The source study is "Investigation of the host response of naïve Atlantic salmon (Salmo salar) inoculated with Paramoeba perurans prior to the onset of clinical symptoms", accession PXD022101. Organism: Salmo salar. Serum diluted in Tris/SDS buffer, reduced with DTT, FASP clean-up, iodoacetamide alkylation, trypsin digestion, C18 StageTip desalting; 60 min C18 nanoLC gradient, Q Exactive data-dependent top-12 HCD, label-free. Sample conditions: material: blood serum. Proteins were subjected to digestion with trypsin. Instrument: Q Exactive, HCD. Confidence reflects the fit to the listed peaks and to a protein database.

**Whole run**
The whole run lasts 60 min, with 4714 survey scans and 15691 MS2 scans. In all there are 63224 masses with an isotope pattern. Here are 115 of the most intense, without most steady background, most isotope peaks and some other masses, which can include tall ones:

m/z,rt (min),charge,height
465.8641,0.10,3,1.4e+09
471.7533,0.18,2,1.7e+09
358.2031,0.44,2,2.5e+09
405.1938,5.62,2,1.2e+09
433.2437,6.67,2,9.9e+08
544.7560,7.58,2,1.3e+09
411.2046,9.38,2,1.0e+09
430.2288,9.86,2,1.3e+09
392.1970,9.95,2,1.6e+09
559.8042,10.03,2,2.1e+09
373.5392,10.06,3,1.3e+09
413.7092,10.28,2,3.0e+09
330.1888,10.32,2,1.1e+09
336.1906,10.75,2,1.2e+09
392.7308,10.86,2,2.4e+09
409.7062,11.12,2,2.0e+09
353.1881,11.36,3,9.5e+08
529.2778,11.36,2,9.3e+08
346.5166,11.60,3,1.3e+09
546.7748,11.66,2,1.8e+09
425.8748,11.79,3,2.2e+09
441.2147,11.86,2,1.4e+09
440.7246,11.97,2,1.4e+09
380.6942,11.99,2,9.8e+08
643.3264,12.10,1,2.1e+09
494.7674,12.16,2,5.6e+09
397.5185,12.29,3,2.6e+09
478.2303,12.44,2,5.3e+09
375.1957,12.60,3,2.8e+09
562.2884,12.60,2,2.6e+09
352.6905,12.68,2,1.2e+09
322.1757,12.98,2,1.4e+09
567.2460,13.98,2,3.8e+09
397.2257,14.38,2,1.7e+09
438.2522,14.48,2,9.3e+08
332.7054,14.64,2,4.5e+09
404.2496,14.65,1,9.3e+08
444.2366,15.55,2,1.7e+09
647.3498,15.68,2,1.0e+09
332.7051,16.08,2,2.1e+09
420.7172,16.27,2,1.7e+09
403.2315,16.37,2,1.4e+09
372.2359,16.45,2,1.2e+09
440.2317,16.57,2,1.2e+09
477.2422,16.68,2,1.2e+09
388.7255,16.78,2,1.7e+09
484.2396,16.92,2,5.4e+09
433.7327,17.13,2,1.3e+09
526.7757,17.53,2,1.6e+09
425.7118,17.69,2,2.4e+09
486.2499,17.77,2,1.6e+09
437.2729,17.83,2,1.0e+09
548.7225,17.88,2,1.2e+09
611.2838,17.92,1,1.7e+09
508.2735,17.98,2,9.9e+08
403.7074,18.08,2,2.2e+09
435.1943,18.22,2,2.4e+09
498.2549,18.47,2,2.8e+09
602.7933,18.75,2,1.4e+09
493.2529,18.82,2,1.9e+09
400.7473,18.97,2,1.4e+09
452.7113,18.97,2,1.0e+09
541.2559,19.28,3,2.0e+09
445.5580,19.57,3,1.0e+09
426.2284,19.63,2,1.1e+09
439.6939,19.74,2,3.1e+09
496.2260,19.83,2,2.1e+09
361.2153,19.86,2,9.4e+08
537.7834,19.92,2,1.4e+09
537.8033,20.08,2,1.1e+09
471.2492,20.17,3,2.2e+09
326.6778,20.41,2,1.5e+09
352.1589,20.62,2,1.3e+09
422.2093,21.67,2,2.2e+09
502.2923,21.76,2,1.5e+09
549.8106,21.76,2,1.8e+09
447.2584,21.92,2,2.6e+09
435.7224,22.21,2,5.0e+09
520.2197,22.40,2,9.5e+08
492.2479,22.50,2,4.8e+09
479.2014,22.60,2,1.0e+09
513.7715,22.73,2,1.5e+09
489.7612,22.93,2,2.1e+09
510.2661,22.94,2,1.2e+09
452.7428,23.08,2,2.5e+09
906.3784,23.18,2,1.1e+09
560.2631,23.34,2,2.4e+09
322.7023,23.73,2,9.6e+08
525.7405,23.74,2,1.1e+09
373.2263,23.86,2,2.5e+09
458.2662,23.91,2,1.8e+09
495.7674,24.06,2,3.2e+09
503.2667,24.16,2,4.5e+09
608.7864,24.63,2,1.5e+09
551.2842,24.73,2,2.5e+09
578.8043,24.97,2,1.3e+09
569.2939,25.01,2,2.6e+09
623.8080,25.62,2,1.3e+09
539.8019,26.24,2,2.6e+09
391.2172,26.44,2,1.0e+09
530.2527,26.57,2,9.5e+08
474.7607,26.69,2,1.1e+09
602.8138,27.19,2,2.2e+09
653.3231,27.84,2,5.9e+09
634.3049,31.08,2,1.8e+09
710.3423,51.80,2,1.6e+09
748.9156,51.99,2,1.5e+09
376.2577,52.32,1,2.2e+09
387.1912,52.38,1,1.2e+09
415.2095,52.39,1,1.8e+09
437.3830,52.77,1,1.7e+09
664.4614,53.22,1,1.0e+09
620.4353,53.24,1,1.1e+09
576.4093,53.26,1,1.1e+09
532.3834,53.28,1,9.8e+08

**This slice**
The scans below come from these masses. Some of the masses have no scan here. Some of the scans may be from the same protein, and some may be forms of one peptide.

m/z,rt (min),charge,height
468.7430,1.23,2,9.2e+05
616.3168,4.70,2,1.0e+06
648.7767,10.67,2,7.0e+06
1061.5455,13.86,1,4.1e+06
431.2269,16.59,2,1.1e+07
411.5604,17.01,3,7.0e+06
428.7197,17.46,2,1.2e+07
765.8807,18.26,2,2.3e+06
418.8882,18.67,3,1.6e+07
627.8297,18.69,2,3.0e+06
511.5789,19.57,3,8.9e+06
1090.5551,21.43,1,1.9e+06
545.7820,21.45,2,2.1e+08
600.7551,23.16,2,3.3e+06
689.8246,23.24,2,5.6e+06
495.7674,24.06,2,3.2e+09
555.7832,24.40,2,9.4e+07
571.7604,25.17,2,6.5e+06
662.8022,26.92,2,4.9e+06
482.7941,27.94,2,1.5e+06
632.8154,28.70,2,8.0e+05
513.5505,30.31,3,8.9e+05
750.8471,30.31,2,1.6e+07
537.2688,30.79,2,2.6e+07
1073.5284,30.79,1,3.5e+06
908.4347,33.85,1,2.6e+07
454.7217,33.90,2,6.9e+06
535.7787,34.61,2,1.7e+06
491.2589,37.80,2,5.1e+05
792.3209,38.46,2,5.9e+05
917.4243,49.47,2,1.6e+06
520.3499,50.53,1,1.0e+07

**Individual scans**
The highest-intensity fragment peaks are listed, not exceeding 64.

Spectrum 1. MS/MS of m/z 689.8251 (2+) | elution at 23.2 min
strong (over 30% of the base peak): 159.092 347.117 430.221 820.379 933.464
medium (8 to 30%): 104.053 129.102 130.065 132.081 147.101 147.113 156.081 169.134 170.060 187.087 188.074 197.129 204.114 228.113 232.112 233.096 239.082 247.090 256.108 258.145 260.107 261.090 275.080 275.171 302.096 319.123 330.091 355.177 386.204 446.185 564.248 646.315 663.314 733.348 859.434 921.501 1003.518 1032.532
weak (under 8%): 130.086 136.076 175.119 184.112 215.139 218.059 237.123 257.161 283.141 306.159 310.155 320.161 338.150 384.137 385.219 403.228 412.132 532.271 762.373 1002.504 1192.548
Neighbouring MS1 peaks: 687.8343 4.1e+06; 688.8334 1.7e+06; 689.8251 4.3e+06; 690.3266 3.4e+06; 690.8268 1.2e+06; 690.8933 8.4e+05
Best candidate: WC(cam)VLSSNEQQK (0.99)
Source protein: Serotransferrin (meltf, A0A1S3KL73)
Peak assignments: 159.092 imm(W) | 347.117 b2 | 820.379 y7 | 933.464 y8 | 1032.532 y9 | 319.123 a2 | 446.185 b3 | 147.113 y1 | 129.102 y1-H2O | 258.145 y2-NH3 | 386.204 y3-NH3 | 275.171 y2 | 646.315 y5 | 130.086 y1-NH3 | 257.161 y2-H2O | 403.228 y3 | 385.219 y3-H2O | 532.271 y4

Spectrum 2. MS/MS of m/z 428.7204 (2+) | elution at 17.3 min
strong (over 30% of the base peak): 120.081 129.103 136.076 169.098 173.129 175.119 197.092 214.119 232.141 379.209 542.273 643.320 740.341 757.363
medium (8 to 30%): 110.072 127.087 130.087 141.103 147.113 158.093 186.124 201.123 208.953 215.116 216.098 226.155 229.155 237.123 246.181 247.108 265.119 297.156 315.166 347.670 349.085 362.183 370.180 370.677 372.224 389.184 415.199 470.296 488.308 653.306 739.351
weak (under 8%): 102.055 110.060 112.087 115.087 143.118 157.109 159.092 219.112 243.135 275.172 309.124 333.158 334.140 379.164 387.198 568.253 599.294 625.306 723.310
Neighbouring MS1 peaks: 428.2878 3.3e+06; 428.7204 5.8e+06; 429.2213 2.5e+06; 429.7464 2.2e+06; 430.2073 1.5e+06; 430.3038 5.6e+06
Best candidate: VNTYFGR (0.99)
Source protein: Inter-alpha-trypsin inhibitor heavy chain H3 (LOC106565822, A0A1S3LD30)
Peak assignments: 643.320 y5 | 379.209 y3 | 120.081 imm(F) | 214.119 b2 | 542.273 y4 | 757.363 y6 | 175.119 y1 | 197.092 b2-NH3 | 740.341 y6-NH3 | 232.141 y2 | 136.076 imm(Y) | 739.351 y6-H2O | 362.183 y3-NH3 | 370.180 y6-H2O++ | 158.093 y1-NH3 | 237.123 int(TY-CO) | 215.116 y2-NH3 | 265.119 int(TY) | 186.124 a2 | 216.098 int(NT) | 315.166 b3 | 297.156 b3-H2O | 247.108 int(TY-H2O) | 112.087 imm(R-NH3) | 379.164 int(NTY) | 157.109 y1-H2O

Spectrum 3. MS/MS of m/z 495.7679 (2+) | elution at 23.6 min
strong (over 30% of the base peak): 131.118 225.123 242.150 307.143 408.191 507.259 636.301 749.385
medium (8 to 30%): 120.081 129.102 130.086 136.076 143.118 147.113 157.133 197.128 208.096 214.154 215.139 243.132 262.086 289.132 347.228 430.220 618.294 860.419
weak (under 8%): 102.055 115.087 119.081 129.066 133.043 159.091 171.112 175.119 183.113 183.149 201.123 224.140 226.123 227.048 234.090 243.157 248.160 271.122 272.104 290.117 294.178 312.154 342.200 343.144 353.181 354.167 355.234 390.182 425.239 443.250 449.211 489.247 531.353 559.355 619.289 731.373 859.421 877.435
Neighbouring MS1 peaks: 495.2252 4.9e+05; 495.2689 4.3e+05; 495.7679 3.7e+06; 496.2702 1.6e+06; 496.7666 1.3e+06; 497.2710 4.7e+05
Best candidate: LQLEVTC(cam)K (0.99)
Source protein: Inhibin beta B chain (LOC106566127, A0A1S3LER5)
Peak assignments: 749.385 y6 | 242.150 b2 | 307.143 y2 | 408.191 y3 | 225.123 b2-NH3 | 507.259 y4 | 636.301 y5 | 147.113 y1 | 430.220 y7-H2O++ | 860.419 y7-NH3 | 129.102 y1-H2O | 243.132 int(LE) | 262.086 int(TC(cam)) | 215.139 int(LE-CO) | 130.086 y1-NH3 | 618.294 y5-H2O | 214.154 a2 | 289.132 y2-H2O | 201.123 int(VT) | 133.043 imm(C(cam)) | 342.200 int(LEV) | 102.055 imm(E) | 877.435 y7 | 489.247 y4-H2O | 183.113 int(VT-H2O) | 290.117 y2-NH3 | 355.234 b3 | 443.250 int(LEVT) | 731.373 y6-H2O | 390.182 y3-H2O | 224.140 b2-H2O | 234.090 int(TC(cam)-CO)

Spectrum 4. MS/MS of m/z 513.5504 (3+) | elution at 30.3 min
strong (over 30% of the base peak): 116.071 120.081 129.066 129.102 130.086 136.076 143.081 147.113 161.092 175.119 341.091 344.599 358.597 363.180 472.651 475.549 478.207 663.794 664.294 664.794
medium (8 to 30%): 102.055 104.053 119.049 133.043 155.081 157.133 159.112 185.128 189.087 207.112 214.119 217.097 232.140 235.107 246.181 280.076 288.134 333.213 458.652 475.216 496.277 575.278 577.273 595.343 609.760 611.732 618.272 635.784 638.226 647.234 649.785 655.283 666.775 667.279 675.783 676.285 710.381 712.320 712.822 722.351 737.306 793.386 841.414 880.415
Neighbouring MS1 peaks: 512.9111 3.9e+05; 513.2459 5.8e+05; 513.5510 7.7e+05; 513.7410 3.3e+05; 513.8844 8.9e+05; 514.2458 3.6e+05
Best candidate: STDNMEVEVYSVK with a calcium ion in place of two protons (+37.947 Da) (unlocalised) (0.90)
Source protein: Inter-alpha-trypsin inhibitor heavy chain H3 (LOC106565822, A0A1S3LD30)
Peak assignments: 130.086 y1-NH3 | 147.113 y1 | 129.102 y1-H2O | 136.076 imm(Y) | 161.092 a2 | 104.053 imm(M) | 676.285 y11++ isotope | 667.279 y11-H2O++ isotope | 675.783 y11++ | 666.775 y11-H2O++ | 496.277 y4 | 189.087 b2 | 609.760 y10-NH3++ | 333.213 y3 | 618.272 y10++ | 246.181 y2 | 595.343 y5 | 102.055 imm(E)

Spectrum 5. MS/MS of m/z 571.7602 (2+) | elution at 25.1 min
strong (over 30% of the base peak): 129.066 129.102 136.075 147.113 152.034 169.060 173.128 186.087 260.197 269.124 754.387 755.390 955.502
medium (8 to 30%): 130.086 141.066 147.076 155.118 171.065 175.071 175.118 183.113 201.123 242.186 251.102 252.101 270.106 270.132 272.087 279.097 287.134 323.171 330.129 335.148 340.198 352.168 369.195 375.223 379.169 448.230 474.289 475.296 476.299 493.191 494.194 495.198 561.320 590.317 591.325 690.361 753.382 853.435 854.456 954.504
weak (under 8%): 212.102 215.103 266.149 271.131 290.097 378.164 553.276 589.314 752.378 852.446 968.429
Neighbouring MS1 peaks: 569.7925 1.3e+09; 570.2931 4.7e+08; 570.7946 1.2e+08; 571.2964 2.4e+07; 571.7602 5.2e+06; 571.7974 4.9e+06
Best candidate: SSDYELLC(cam)R (0.90)
Source protein: Serotransferrin (meltf, A0A1S3KL73)
Peak assignments: 136.075 imm(Y) | 561.320 y4 | 853.435 y6 | 690.361 y5 | 147.076 a2 | 175.071 b2 | 335.148 y2 | 175.118 y1 | 448.230 y3 | 272.087 b3-H2O | 290.097 b3

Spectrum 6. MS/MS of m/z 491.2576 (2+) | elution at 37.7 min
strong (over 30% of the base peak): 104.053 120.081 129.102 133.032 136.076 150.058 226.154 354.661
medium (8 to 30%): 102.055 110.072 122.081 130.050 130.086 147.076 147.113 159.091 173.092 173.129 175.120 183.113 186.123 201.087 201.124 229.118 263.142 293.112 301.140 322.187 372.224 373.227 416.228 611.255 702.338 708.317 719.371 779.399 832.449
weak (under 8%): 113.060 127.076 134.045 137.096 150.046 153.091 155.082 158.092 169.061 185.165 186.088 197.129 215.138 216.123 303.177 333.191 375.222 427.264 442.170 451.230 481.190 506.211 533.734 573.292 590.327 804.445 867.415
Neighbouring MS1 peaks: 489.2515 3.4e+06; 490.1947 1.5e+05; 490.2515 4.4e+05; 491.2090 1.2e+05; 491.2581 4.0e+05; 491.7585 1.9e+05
Best candidate: KLGQYEIM (0.95)
Source protein: Inter-alpha-trypsin inhibitor heavy chain H3 (LOC106565822, A0A1S3LD30)
Peak assignments: 150.058 y1 | 136.076 imm(Y) | 104.053 imm(M) | 719.371 b6 | 263.142 y2 | 102.055 imm(E) | 832.449 b7 | 702.338 b6-NH3 | 427.264 b4 | 590.327 b5

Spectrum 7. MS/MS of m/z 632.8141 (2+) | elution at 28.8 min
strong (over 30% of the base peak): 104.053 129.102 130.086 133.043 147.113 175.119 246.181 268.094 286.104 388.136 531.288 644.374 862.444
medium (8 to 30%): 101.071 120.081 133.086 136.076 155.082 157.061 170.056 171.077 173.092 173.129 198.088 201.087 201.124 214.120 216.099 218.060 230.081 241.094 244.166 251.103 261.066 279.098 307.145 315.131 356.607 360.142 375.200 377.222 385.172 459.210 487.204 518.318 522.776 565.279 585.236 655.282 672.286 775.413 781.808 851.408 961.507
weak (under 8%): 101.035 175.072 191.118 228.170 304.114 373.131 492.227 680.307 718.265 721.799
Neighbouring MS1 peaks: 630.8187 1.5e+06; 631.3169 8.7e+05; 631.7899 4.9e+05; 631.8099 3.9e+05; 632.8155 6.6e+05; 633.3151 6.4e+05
Best candidate: DSTVSMIGVAER (0.99)
Source protein: Serotransferrin (meltf, A0A1S3KL73)
Peak assignments: 862.444 y8 | 104.053 imm(M) | 286.104 b3-H2O | 531.288 y5 | 175.119 y1 | 644.374 y6 | 385.172 b4-H2O | 775.413 y7 | 961.507 y9 | 522.776 y10-H2O++ | 375.200 y3 | 175.072 a2 | 304.114 b3
Likely also present: AENTPVYGQC(cam)K, 2+, precursor 633.79. Ions: 147.113 y1 | 201.087 b2 | 307.145 y2 | 315.131 b3 | 492.227 y4 | 655.282 y5 | 851.408 y7

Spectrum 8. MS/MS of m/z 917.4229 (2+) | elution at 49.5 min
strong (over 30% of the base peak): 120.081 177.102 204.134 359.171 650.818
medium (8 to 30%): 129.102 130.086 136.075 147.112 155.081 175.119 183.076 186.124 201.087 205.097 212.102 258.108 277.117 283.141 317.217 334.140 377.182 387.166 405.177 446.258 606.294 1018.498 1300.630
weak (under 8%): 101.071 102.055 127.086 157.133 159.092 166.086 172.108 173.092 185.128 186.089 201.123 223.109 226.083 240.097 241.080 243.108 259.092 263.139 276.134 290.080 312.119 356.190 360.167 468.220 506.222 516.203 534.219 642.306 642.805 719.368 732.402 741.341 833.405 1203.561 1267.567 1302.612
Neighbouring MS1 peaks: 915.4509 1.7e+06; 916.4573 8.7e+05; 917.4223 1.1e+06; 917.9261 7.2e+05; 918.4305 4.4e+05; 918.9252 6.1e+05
Best candidate: EAGFEPGQGQNLC(cam)ELGK (0.99)
Source protein: Inhibin beta B chain (LOC106566127, A0A1S3LER5)
Peak assignments: 120.081 imm(F) | 650.818 y12++ | 177.102 int(GF-CO) | 204.134 y2 | 1300.630 y12 | 147.112 y1 | 277.117 int(FE) | 129.102 y1-H2O | 183.076 b2-H2O | 205.097 int(GF) | 283.141 int(PGQ) | 317.217 y3 | 1018.498 y9 | 377.182 a4 | 258.108 b3 | 387.166 b4-H2O | 606.294 y5 | 201.087 b2 | 334.140 int(GFE) | 405.177 b4 | 186.124 y2-H2O | 155.081 int(PG) | 130.086 y1-NH3 | 446.258 y4 | 102.055 a1 | 101.071 imm(Q) | 243.108 int(QN) | 642.805 y12-NH3++ isotope | 642.306 y12-NH3++ | 173.092 a2 | 534.219 b5 | 468.220 int(PGQGQ) | 186.089 int(GQ) | 240.097 b3-H2O | 506.222 a5 | 290.080 int(C(cam)E) | 276.134 int(AGF) | 516.203 b5-H2O | 719.368 y6 | 356.190 int(QNL) | 127.086 int(PG-CO)

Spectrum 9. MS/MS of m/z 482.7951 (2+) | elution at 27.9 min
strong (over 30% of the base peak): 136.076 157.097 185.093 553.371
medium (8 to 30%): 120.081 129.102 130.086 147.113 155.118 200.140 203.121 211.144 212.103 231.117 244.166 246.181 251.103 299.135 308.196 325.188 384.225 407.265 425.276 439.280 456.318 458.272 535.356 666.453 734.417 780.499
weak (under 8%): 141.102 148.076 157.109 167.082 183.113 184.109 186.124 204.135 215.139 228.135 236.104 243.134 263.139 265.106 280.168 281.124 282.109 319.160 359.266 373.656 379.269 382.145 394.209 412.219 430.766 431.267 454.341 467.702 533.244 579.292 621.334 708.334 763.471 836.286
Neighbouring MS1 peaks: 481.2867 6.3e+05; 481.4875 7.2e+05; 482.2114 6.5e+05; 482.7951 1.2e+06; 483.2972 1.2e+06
Best candidate: SPNLPPLVK (0.99)
Source protein: asparaginase (lpp60, A0A1S3SNY5)
Peak assignments: 553.371 y5 | 157.097 a2 | 185.093 b2 | 212.103 int(PN) | 147.113 y1 | 129.102 y1-H2O | 407.265 int(PPLV) | 299.135 b3 | 130.086 y1-NH3 | 780.499 y7 | 308.196 int(LPP) | 456.318 y4 | 439.280 y8++ | 200.140 int(NL-CO) | 666.453 y6 | 384.225 a4 | 246.181 y2 | 325.188 int(PNL) | 211.144 int(LP) | 281.124 b3-H2O | 282.109 b3-NH3 | 167.082 b2-H2O | 184.109 int(PN-CO) | 430.766 y8-NH3++ | 394.209 b4-H2O | 412.219 b4 | 763.471 y7-NH3 | 228.135 int(NL) | 359.266 y3

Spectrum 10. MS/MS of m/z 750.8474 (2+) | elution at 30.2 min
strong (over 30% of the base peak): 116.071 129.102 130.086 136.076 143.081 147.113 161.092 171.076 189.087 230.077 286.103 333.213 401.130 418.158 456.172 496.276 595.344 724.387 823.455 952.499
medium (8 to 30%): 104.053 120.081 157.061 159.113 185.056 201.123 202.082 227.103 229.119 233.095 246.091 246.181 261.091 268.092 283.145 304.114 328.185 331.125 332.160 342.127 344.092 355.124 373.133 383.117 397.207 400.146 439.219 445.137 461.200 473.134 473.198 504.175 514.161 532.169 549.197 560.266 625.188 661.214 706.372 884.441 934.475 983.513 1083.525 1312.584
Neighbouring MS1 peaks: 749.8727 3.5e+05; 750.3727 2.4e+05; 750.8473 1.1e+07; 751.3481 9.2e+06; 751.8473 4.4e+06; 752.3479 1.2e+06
Relative to scan 4, the neutral mass is about 37.95 Da lighter. Recurring here: scan 4's b2, y1, y2, y3, y4 and y5.
Best candidate: STDNMEVEVYSVK (0.99)
Source protein: Inter-alpha-trypsin inhibitor heavy chain H3 (LOC106565822, A0A1S3LD30)
Peak assignments: 189.087 b2 | 496.276 y4 | 161.092 a2 | 952.499 y8 | 823.455 y7 | 171.076 b2-H2O | 333.213 y3 | 147.113 y1 | 724.387 y6 | 230.077 int(DN) | 286.103 b3-H2O | 595.344 y5 | 401.130 b4-NH3 | 136.076 imm(Y) | 129.102 y1-H2O | 130.086 y1-NH3 | 418.158 b4 | 549.197 b5 | 229.119 int(EV) | 246.181 y2 | 261.091 int(ME) | 246.091 int(NM) | 104.053 imm(M) | 661.214 b6-NH3 | 532.169 b5-NH3 | 331.125 int(TDN) | 400.146 b4-H2O | 202.082 int(DN-CO) | 706.372 y6-H2O | 201.123 int(EV-CO) | 304.114 b3 | 233.095 int(ME-CO) | 328.185 int(VEV)

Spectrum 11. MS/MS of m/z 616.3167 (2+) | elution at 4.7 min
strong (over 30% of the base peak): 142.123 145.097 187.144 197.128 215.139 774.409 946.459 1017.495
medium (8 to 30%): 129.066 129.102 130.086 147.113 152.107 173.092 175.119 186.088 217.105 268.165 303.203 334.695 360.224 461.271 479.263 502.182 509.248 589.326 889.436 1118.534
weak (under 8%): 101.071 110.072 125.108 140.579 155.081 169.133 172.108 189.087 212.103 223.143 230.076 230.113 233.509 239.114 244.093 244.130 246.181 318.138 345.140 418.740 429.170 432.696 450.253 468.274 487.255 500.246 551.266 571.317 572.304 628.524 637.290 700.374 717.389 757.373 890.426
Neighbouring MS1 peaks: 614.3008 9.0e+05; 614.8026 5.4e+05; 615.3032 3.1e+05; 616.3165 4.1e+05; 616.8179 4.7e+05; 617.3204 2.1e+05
Best candidate: ITAGDGQQTGGVK (0.99)
Source protein: Fibrinogen gamma chain (fgg, A0A1S3RF10)
Peak assignments: 187.144 a2 | 197.128 b2-H2O | 1017.495 y11 | 215.139 b2 | 946.459 y10 | 145.097 int(TA-CO) | 774.409 y8 | 461.271 y5 | 173.092 int(TA) | 268.165 b3-H2O | 147.113 y1 | 589.326 y6 | 360.224 y4 | 889.436 y9 | 129.102 y1-H2O | 1118.534 y12 | 130.086 y1-NH3 | 129.066 int(AG) | 186.088 int(GQ) | 509.248 y11++ | 303.203 y3 | 571.317 y6-H2O | 345.140 int(TAGD) | 230.076 int(GDG) | 101.071 imm(Q) | 246.181 y2 | 244.093 int(AGD) | 500.246 y11-H2O++ | 572.304 y6-NH3 | 230.113 int(QT) | 551.266 y12-NH3++ | 717.389 y7 | 155.081 int(TA-H2O) | 429.170 int(DGQQ) | 212.103 int(QT-H2O)

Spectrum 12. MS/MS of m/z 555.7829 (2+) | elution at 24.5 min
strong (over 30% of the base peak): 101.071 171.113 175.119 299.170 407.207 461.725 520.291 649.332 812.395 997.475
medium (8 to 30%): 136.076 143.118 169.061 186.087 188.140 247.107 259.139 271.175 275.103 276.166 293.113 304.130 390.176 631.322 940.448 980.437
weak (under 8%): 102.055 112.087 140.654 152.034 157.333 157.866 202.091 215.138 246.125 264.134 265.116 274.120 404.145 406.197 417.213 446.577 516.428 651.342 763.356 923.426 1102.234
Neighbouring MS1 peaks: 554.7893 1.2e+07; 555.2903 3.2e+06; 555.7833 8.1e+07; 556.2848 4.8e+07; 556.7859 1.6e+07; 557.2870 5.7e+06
Best candidate: LGQYEIMTR (0.99)
Source protein: Inter-alpha-trypsin inhibitor heavy chain H3 (LOC106565822, A0A1S3LD30)
Peak assignments: 812.395 y6 | 101.071 imm(Q) | 649.332 y5 | 520.291 y4 | 407.207 y3 | 461.725 y7-H2O++ | 171.113 b2 | 997.475 y8 | 299.170 b3 | 175.119 y1 | 186.087 int(GQ) | 276.166 y2 | 293.113 int(YE) | 143.118 a2 | 136.076 imm(Y) | 259.139 y2-NH3 | 271.175 a3 | 631.322 y5-H2O | 940.448 y7 | 275.103 int(YE-H2O) | 390.176 y3-NH3 | 923.426 y7-NH3 | 406.197 int(YEI) | 102.055 imm(E) | 112.087 imm(R-NH3) | 265.116 int(YE-CO)

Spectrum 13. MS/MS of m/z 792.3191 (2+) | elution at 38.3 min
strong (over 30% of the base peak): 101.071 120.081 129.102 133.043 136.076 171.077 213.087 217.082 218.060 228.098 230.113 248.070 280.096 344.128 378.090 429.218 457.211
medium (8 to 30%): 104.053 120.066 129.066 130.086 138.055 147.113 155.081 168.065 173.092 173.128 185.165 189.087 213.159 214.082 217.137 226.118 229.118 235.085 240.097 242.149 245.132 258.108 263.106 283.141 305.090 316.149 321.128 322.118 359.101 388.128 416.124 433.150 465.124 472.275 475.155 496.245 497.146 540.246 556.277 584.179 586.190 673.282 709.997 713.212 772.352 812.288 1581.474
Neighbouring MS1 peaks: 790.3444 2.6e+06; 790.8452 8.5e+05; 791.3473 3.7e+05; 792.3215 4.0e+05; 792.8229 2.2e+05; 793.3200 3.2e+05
Best candidate: TDVPDMIVESC(cam)GC(cam)T (0.99)
Source protein: Inhibin beta B chain (LOC106566127, A0A1S3LER5)
Peak assignments: 217.082 b2 | 280.096 y2 | 133.043 imm(C(cam)) | 316.149 b3 | 812.288 y7 | 584.179 y5 | 497.146 y4 | 189.087 a2 | 772.352 b7 | 120.066 y1 | 104.053 imm(M)

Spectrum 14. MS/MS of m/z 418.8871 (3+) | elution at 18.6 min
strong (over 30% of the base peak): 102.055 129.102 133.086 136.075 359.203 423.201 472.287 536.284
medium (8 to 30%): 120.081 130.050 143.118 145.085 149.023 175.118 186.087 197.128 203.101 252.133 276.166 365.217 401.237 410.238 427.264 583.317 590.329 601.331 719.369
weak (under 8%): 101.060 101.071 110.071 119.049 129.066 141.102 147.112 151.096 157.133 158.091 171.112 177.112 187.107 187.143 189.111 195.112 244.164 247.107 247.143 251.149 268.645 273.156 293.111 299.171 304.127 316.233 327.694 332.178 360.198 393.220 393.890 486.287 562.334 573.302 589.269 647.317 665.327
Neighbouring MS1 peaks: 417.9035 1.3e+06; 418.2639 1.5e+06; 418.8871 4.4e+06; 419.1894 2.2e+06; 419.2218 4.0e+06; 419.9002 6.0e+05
Compared with scan 6, this peptide measures about 273.14 Da heavier. The peaks in common include scan 6's b4, b5 and b6. Moved by the same mass: scan 6's y1 to 423.201 (y3 here), y2 to 536.284 (y4 here).
Best candidate: KLGQYEIM(ox)TR (0.99)
Source protein: Inter-alpha-trypsin inhibitor heavy chain H3 (LOC106565822, A0A1S3LD30)
Peak assignments: 136.075 imm(Y) | 423.201 y3 | 472.287 y4-CH4SO | 359.203 y3-CH4SO | 536.284 y4 | 102.055 imm(E) | 276.166 y2 | 175.118 y1 | 410.238 b4-NH3 | 590.329 b5 | 427.264 b4 | 203.101 y3-H2O++ | 601.331 y5-CH4SO | 719.369 b6 | 647.317 y5-H2O | 573.302 b5-NH3 | 665.327 y5 | 158.091 y1-NH3 | 141.102 b3-H2O++ | 299.171 int(LGQ) | 562.334 a5 | 268.645 y4++ | 101.071 imm(Q)

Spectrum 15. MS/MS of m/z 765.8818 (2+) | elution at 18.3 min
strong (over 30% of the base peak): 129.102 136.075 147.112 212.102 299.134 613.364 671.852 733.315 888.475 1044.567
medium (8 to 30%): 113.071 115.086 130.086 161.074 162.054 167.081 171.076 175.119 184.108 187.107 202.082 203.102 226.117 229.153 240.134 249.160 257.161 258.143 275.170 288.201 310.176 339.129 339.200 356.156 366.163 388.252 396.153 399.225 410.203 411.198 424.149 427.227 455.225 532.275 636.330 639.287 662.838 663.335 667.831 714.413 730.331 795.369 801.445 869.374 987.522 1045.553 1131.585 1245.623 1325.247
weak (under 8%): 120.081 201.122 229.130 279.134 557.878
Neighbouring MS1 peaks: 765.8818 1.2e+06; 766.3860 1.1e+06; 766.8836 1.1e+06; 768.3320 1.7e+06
Best candidate: GMPNSGVSSTPQIQK (0.99)
Source protein: Inter-alpha-trypsin inhibitor heavy chain H3 (LOC106565822, A0A1S3LD30)
Peak assignments: 888.475 y8 | 613.364 y5 | 299.134 int(PNS) | 671.852 y13++ | 147.112 y1 | 129.102 y1-H2O | 1044.567 y10 | 258.143 y2-NH3 | 275.170 y2 | 455.225 int(PNSGV) | 356.156 int(PNSG) | 388.252 y3 | 663.335 y13-NH3++ | 801.445 y7 | 662.838 y13-H2O++ | 161.074 a2 | 257.161 y2-H2O | 130.086 y1-NH3 | 714.413 y6 | 339.200 int(PQI)

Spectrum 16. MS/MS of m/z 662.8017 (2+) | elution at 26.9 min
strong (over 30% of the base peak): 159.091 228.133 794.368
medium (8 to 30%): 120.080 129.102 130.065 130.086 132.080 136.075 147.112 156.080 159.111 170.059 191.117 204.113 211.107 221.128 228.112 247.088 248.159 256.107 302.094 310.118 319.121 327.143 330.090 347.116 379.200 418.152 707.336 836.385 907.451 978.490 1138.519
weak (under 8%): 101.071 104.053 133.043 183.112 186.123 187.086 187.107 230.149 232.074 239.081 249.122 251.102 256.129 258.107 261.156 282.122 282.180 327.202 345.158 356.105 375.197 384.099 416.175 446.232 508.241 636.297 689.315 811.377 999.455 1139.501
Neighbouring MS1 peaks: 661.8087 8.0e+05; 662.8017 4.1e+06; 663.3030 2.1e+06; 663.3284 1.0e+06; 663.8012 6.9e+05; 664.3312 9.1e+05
Best candidate: WC(cam)AISAQEMTK (0.99)
Source protein: Serotransferrin (meltf, A0A1S3KL73)
Peak assignments: 159.091 imm(W) | 794.368 y7 | 978.490 y9 | 347.116 b2 | 319.121 a2 | 418.152 b3 | 147.112 y1 | 907.451 y8 | 129.102 y1-H2O | 707.336 y6 | 130.086 y1-NH3 | 379.200 y3 | 1138.519 y10 | 248.159 y2 | 508.241 y4 | 133.043 imm(C(cam)) | 101.071 imm(Q) | 232.074 int(C(cam)A) | 636.297 y5 | 258.107 int(QE) | 345.158 int(C(cam)AI) | 416.175 int(SAQE) | 230.149 y2-H2O | 104.053 imm(M)

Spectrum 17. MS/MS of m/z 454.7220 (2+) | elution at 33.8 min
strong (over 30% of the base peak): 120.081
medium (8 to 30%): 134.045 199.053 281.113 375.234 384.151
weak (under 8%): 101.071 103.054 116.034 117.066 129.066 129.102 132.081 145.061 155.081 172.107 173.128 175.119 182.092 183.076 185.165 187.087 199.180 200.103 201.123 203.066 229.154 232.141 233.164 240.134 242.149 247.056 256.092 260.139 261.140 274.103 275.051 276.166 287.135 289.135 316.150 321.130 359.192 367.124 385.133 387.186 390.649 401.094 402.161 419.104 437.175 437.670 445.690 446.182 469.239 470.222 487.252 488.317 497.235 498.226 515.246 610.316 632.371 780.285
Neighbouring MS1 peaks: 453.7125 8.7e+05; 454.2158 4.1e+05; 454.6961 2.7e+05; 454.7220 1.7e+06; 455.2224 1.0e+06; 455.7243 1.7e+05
Best candidate: QASDIIFD (0.99)
Source protein: Lumican (lum, A0A1S3N0Y4)
Peak assignments: 120.081 imm(F) | 281.113 y2 | 134.045 y1 | 384.151 b4-H2O | 385.133 b4-NH3 | 497.235 b5-H2O | 515.246 b5 | 402.161 b4 | 274.103 int(ASD) | 387.186 int(ASDI) | 200.103 b2 | 487.252 a5 | 316.150 int(SDI) | 101.071 a1 | 116.034 y1-H2O | 256.092 int(ASD-H2O) | 172.107 a2 | 203.066 int(SD) | 183.076 b2-NH3 | 610.316 b6-H2O | 287.135 b3 | 182.092 b2-H2O

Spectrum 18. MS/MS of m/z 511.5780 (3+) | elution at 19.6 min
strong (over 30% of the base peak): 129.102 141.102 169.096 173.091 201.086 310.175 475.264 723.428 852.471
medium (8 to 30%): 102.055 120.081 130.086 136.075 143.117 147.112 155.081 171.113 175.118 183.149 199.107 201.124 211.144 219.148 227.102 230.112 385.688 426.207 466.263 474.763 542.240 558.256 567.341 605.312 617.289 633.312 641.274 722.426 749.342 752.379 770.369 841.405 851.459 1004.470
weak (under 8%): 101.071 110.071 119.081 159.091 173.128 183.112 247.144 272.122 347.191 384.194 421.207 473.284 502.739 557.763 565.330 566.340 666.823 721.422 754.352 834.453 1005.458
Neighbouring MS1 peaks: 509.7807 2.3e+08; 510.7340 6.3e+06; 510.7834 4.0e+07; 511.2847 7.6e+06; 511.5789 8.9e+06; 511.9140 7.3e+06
Best candidate: AEVTQYAHC(cam)NLAR (0.99)
Source protein: Serotransferrin (meltf, A0A1S3KL73)
Peak assignments: 173.091 a2 | 201.086 b2 | 102.055 imm(E) | 136.075 imm(Y) | 385.688 y6++ | 175.118 y1 | 770.369 y6 | 633.312 y5 | 1004.470 y8 | 558.256 y9-NH3++ | 617.289 y10++ | 841.405 y7 | 473.284 y4 | 110.071 imm(H) | 502.739 y8++ | 101.071 imm(Q) | 421.207 y7++ | 666.823 y11++

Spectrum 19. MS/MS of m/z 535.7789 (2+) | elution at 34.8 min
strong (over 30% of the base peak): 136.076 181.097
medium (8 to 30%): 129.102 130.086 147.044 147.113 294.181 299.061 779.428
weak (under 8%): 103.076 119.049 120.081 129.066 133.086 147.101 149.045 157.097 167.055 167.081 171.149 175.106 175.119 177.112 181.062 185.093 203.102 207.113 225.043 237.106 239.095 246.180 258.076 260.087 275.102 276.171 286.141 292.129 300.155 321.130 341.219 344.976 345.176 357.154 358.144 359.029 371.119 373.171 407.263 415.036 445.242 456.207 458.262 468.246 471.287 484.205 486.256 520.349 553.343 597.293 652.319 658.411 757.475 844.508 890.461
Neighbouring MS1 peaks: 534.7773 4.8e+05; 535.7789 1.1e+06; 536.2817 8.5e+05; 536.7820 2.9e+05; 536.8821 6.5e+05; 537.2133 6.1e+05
Best candidate: YQGSDLIFK (0.99)
Source protein: Serotransferrin (meltf, A0A1S3KL73)
Peak assignments: 136.076 imm(Y) | 294.181 y2 | 779.428 y7 | 147.113 y1 | 129.102 y1-H2O | 130.086 y1-NH3 | 292.129 b2 | 373.171 int(GSDL) | 890.461 y8-NH3 | 275.102 b2-NH3 | 120.081 imm(F) | 260.087 int(GSD) | 445.242 y8-H2O++ | 407.263 y3 | 520.349 y4 | 276.171 y2-H2O

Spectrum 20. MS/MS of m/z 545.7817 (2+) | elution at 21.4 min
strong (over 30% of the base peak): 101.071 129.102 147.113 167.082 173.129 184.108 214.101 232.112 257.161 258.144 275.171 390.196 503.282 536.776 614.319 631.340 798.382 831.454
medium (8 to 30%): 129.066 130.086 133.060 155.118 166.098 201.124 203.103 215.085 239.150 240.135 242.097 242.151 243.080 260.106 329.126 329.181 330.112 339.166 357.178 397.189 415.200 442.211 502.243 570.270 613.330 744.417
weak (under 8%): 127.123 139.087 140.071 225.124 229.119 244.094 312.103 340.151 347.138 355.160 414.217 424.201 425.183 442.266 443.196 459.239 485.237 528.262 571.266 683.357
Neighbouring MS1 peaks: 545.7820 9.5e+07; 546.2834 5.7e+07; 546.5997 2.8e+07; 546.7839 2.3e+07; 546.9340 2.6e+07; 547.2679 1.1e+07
Best candidate: QMSIQLDQK (0.99)
Source protein: Fibrinogen gamma chain (fgg, A0A1S3RF10)
Peak assignments: 258.144 y2-NH3 | 173.129 int(SI-CO) | 275.171 y2 | 257.161 y2-H2O | 101.071 a1 | 129.102 y1-H2O | 831.454 y7 | 147.113 y1 | 536.776 p-H2O++ | 614.319 y5-NH3 | 232.112 a2 | 390.196 y3 | 503.282 y4 | 631.340 y5 | 798.382 b7-H2O | 242.097 b2-H2O | 130.086 y1-NH3 | 613.330 y5-H2O | 201.124 int(SI) | 570.270 b5-H2O | 242.151 int(IQ) | 357.178 int(QLD) | 260.106 b2 | 243.080 b2-NH3 | 330.112 b3-NH3 | 329.181 int(SIQ) | 329.126 b3-H2O | 442.211 b4-H2O | 744.417 y6 | 443.196 b4-NH3 | 229.119 int(LD) | 683.357 b6-H2O | 244.094 int(DQ) | 485.237 int(QLDQ) | 442.266 int(SIQL) | 347.138 b3

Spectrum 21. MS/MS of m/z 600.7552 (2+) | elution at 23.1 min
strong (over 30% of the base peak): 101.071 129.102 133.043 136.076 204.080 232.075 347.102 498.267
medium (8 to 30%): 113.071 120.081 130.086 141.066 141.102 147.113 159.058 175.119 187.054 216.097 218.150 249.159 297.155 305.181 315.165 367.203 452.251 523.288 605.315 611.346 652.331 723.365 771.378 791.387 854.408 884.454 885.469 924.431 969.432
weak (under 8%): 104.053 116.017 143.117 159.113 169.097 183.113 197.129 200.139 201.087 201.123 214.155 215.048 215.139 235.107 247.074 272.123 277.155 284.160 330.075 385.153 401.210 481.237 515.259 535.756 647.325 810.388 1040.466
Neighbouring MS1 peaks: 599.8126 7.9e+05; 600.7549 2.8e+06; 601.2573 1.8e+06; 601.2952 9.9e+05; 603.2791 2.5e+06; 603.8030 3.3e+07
Best candidate: C(cam)ADMAEAFSAK (0.99)
Source protein: Serotransferrin (meltf, A0A1S3KL73)
Peak assignments: 204.080 a2 | 347.102 b3 | 232.075 b2 | 133.043 a1 | 129.102 y1-H2O | 147.113 y1 | 305.181 y3 | 723.365 y7 | 969.432 y9 | 523.288 y5 | 854.408 y8 | 652.331 y6 | 130.086 y1-NH3 | 120.081 imm(F) | 452.251 y4 | 218.150 y2 | 200.139 y2-H2O | 272.123 int(AEA) | 201.087 int(AE) | 235.107 int(FS) | 104.053 imm(M) | 247.074 int(DM) | 1040.466 y10 | 201.123 y2-NH3
Likely also present: VSQIC(cam)LPPER, 2+, precursor 599.82. Ions: 175.119 y1 | 315.165 b3 | 498.267 y4 | 611.346 y5 | 771.378 y6

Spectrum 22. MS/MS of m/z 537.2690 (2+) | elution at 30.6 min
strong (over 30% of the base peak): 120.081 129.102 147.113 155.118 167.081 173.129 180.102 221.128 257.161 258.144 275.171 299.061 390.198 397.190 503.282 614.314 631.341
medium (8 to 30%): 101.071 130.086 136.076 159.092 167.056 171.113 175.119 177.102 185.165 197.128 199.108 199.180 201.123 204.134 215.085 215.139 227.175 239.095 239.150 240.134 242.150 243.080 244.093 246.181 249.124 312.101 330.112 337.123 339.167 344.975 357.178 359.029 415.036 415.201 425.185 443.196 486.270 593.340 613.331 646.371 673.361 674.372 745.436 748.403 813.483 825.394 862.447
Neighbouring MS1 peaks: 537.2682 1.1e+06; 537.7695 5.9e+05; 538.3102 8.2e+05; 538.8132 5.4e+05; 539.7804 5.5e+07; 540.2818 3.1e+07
Against scan 20, the neutral mass is about 17.03 Da lighter. Recurring here: scan 20's y1, y2, y3, y4 and y5. Moved by the same mass: that scan's b2 to 243.080, b3 to 330.112.
Best candidate: (pyro)-QMSIQLDQK (0.99)
Source protein: Fibrinogen gamma chain (fgg, A0A1S3RF10)
Peak assignments: 258.144 y2-NH3 | 275.171 y2 | 614.314 y5-NH3 | 631.341 y5 | 503.282 y4 | 147.113 y1 | 129.102 y1-H2O | 390.198 y3 | 257.161 y2-H2O | 613.331 y5-H2O | 415.201 a4 | 130.086 y1-NH3 | 101.071 imm(Q) | 330.112 b3 | 357.178 int(QLD) | 425.185 b4-H2O | 243.080 b2 | 312.101 b3-H2O | 215.085 a2 | 443.196 b4

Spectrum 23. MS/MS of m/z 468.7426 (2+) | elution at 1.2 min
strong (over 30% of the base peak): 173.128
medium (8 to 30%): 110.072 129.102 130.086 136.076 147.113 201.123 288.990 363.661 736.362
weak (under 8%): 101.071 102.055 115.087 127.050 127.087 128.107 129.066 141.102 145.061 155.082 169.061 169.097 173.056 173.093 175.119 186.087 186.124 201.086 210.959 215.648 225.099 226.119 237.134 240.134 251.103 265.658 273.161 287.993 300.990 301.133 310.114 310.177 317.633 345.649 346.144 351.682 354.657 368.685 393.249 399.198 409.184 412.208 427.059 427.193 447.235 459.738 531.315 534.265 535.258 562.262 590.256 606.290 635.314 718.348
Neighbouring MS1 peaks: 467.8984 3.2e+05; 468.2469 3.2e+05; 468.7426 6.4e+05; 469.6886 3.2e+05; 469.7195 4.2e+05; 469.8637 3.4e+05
Best candidate: SLTTSHYK (0.99)
Source protein: Inter-alpha-trypsin inhibitor heavy chain H3 (LOC106565822, A0A1S3LD30)
Peak assignments: 173.128 a2 | 129.102 y1-H2O | 736.362 y6 | 147.113 y1 | 130.086 y1-NH3 | 201.123 b2 | 110.072 imm(H) | 136.076 imm(Y) | 635.314 y5 | 447.235 y3 | 534.265 y4 | 427.193 int(TTSH) | 310.177 y2 | 225.099 int(SH) | 368.685 y6++ | 718.348 y6-H2O | 459.738 p-H2O++

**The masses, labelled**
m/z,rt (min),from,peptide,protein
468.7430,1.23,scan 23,SLTTSHYK,Inter-alpha-trypsin inhibitor heavy chain H3 (A0A1S3LD30)
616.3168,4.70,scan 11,ITAGDGQQTGGVK,fgg
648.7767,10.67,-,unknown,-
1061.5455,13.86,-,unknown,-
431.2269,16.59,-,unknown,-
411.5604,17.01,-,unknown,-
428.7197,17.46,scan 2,VNTYFGR,Inter-alpha-trypsin inhibitor heavy chain H3 (A0A1S3LD30)
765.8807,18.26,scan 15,GMPNSGVSSTPQIQK,Inter-alpha-trypsin inhibitor heavy chain H3 (A0A1S3LD30)
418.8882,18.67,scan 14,KLGQYEIM(ox)TR,Inter-alpha-trypsin inhibitor heavy chain H3 (A0A1S3LD30)
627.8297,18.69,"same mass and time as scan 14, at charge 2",KLGQYEIM(ox)TR,Inter-alpha-trypsin inhibitor heavy chain H3 (A0A1S3LD30)
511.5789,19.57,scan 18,AEVTQYAHC(cam)NLAR,meltf
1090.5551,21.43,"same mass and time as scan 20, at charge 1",QMSIQLDQK,fgg
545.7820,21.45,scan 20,QMSIQLDQK,fgg
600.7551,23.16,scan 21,C(cam)ADMAEAFSAK,meltf
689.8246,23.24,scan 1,WC(cam)VLSSNEQQK,meltf
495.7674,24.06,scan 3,LQLEVTC(cam)K,Inhibin beta B chain (A0A1S3LER5)
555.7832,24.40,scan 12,LGQYEIMTR,Inter-alpha-trypsin inhibitor heavy chain H3 (A0A1S3LD30)
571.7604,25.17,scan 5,SSDYELLC(cam)R,meltf
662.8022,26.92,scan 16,WC(cam)AISAQEMTK,meltf
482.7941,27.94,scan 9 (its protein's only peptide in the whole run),SPNLPPLVK,lpp60 (rests on one peptide)
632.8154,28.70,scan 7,DSTVSMIGVAER,meltf
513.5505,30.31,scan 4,"STDNMEVEVYSVK and a calcium ion in place of two protons (+37.947 Da), position not fixed by the fragments",Inter-alpha-trypsin inhibitor heavy chain H3 (A0A1S3LD30)
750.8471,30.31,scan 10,STDNMEVEVYSVK,Inter-alpha-trypsin inhibitor heavy chain H3 (A0A1S3LD30)
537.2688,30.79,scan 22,(pyro)-QMSIQLDQK,fgg
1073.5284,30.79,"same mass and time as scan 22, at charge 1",(pyro)-QMSIQLDQK,fgg
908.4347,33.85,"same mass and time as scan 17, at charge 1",QASDIIFD,lum
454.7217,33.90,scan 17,QASDIIFD,lum
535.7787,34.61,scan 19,YQGSDLIFK,meltf
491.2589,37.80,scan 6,KLGQYEIM,Inter-alpha-trypsin inhibitor heavy chain H3 (A0A1S3LD30)
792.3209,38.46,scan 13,TDVPDMIVESC(cam)GC(cam)T,Inhibin beta B chain (A0A1S3LER5)
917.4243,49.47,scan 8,EAGFEPGQGQNLC(cam)ELGK,Inhibin beta B chain (A0A1S3LER5)
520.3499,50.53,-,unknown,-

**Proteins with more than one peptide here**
- Scans 1, 5, 7, 16, 18, 19 and 21: 7 peptides of Serotransferrin (meltf, A0A1S3KL73). These scans cover residues 23-33, 247-255, 359-380, 599-611 and 655-675 of its 718 residues.
- Scans 2, 4, 6, 10, 12, 14, 15 and 23: 7 peptides of Inter-alpha-trypsin inhibitor heavy chain H3 (LOC106565822, A0A1S3LD30). These scans cover residues 47-59, 173-182, 406-420, 496-503 and 721-727 of its 909 residues.
- Scans 3, 8 and 13: 3 peptides of Inhibin beta B chain (LOC106566127, A0A1S3LER5). These scans cover residues 231-255 and 383-396 of its 396 residues.
- Scans 11, 20 and 22: 2 peptides of Fibrinogen gamma chain (fgg, A0A1S3RF10). These scans cover residues 145-153 and 412-424 of its 429 residues.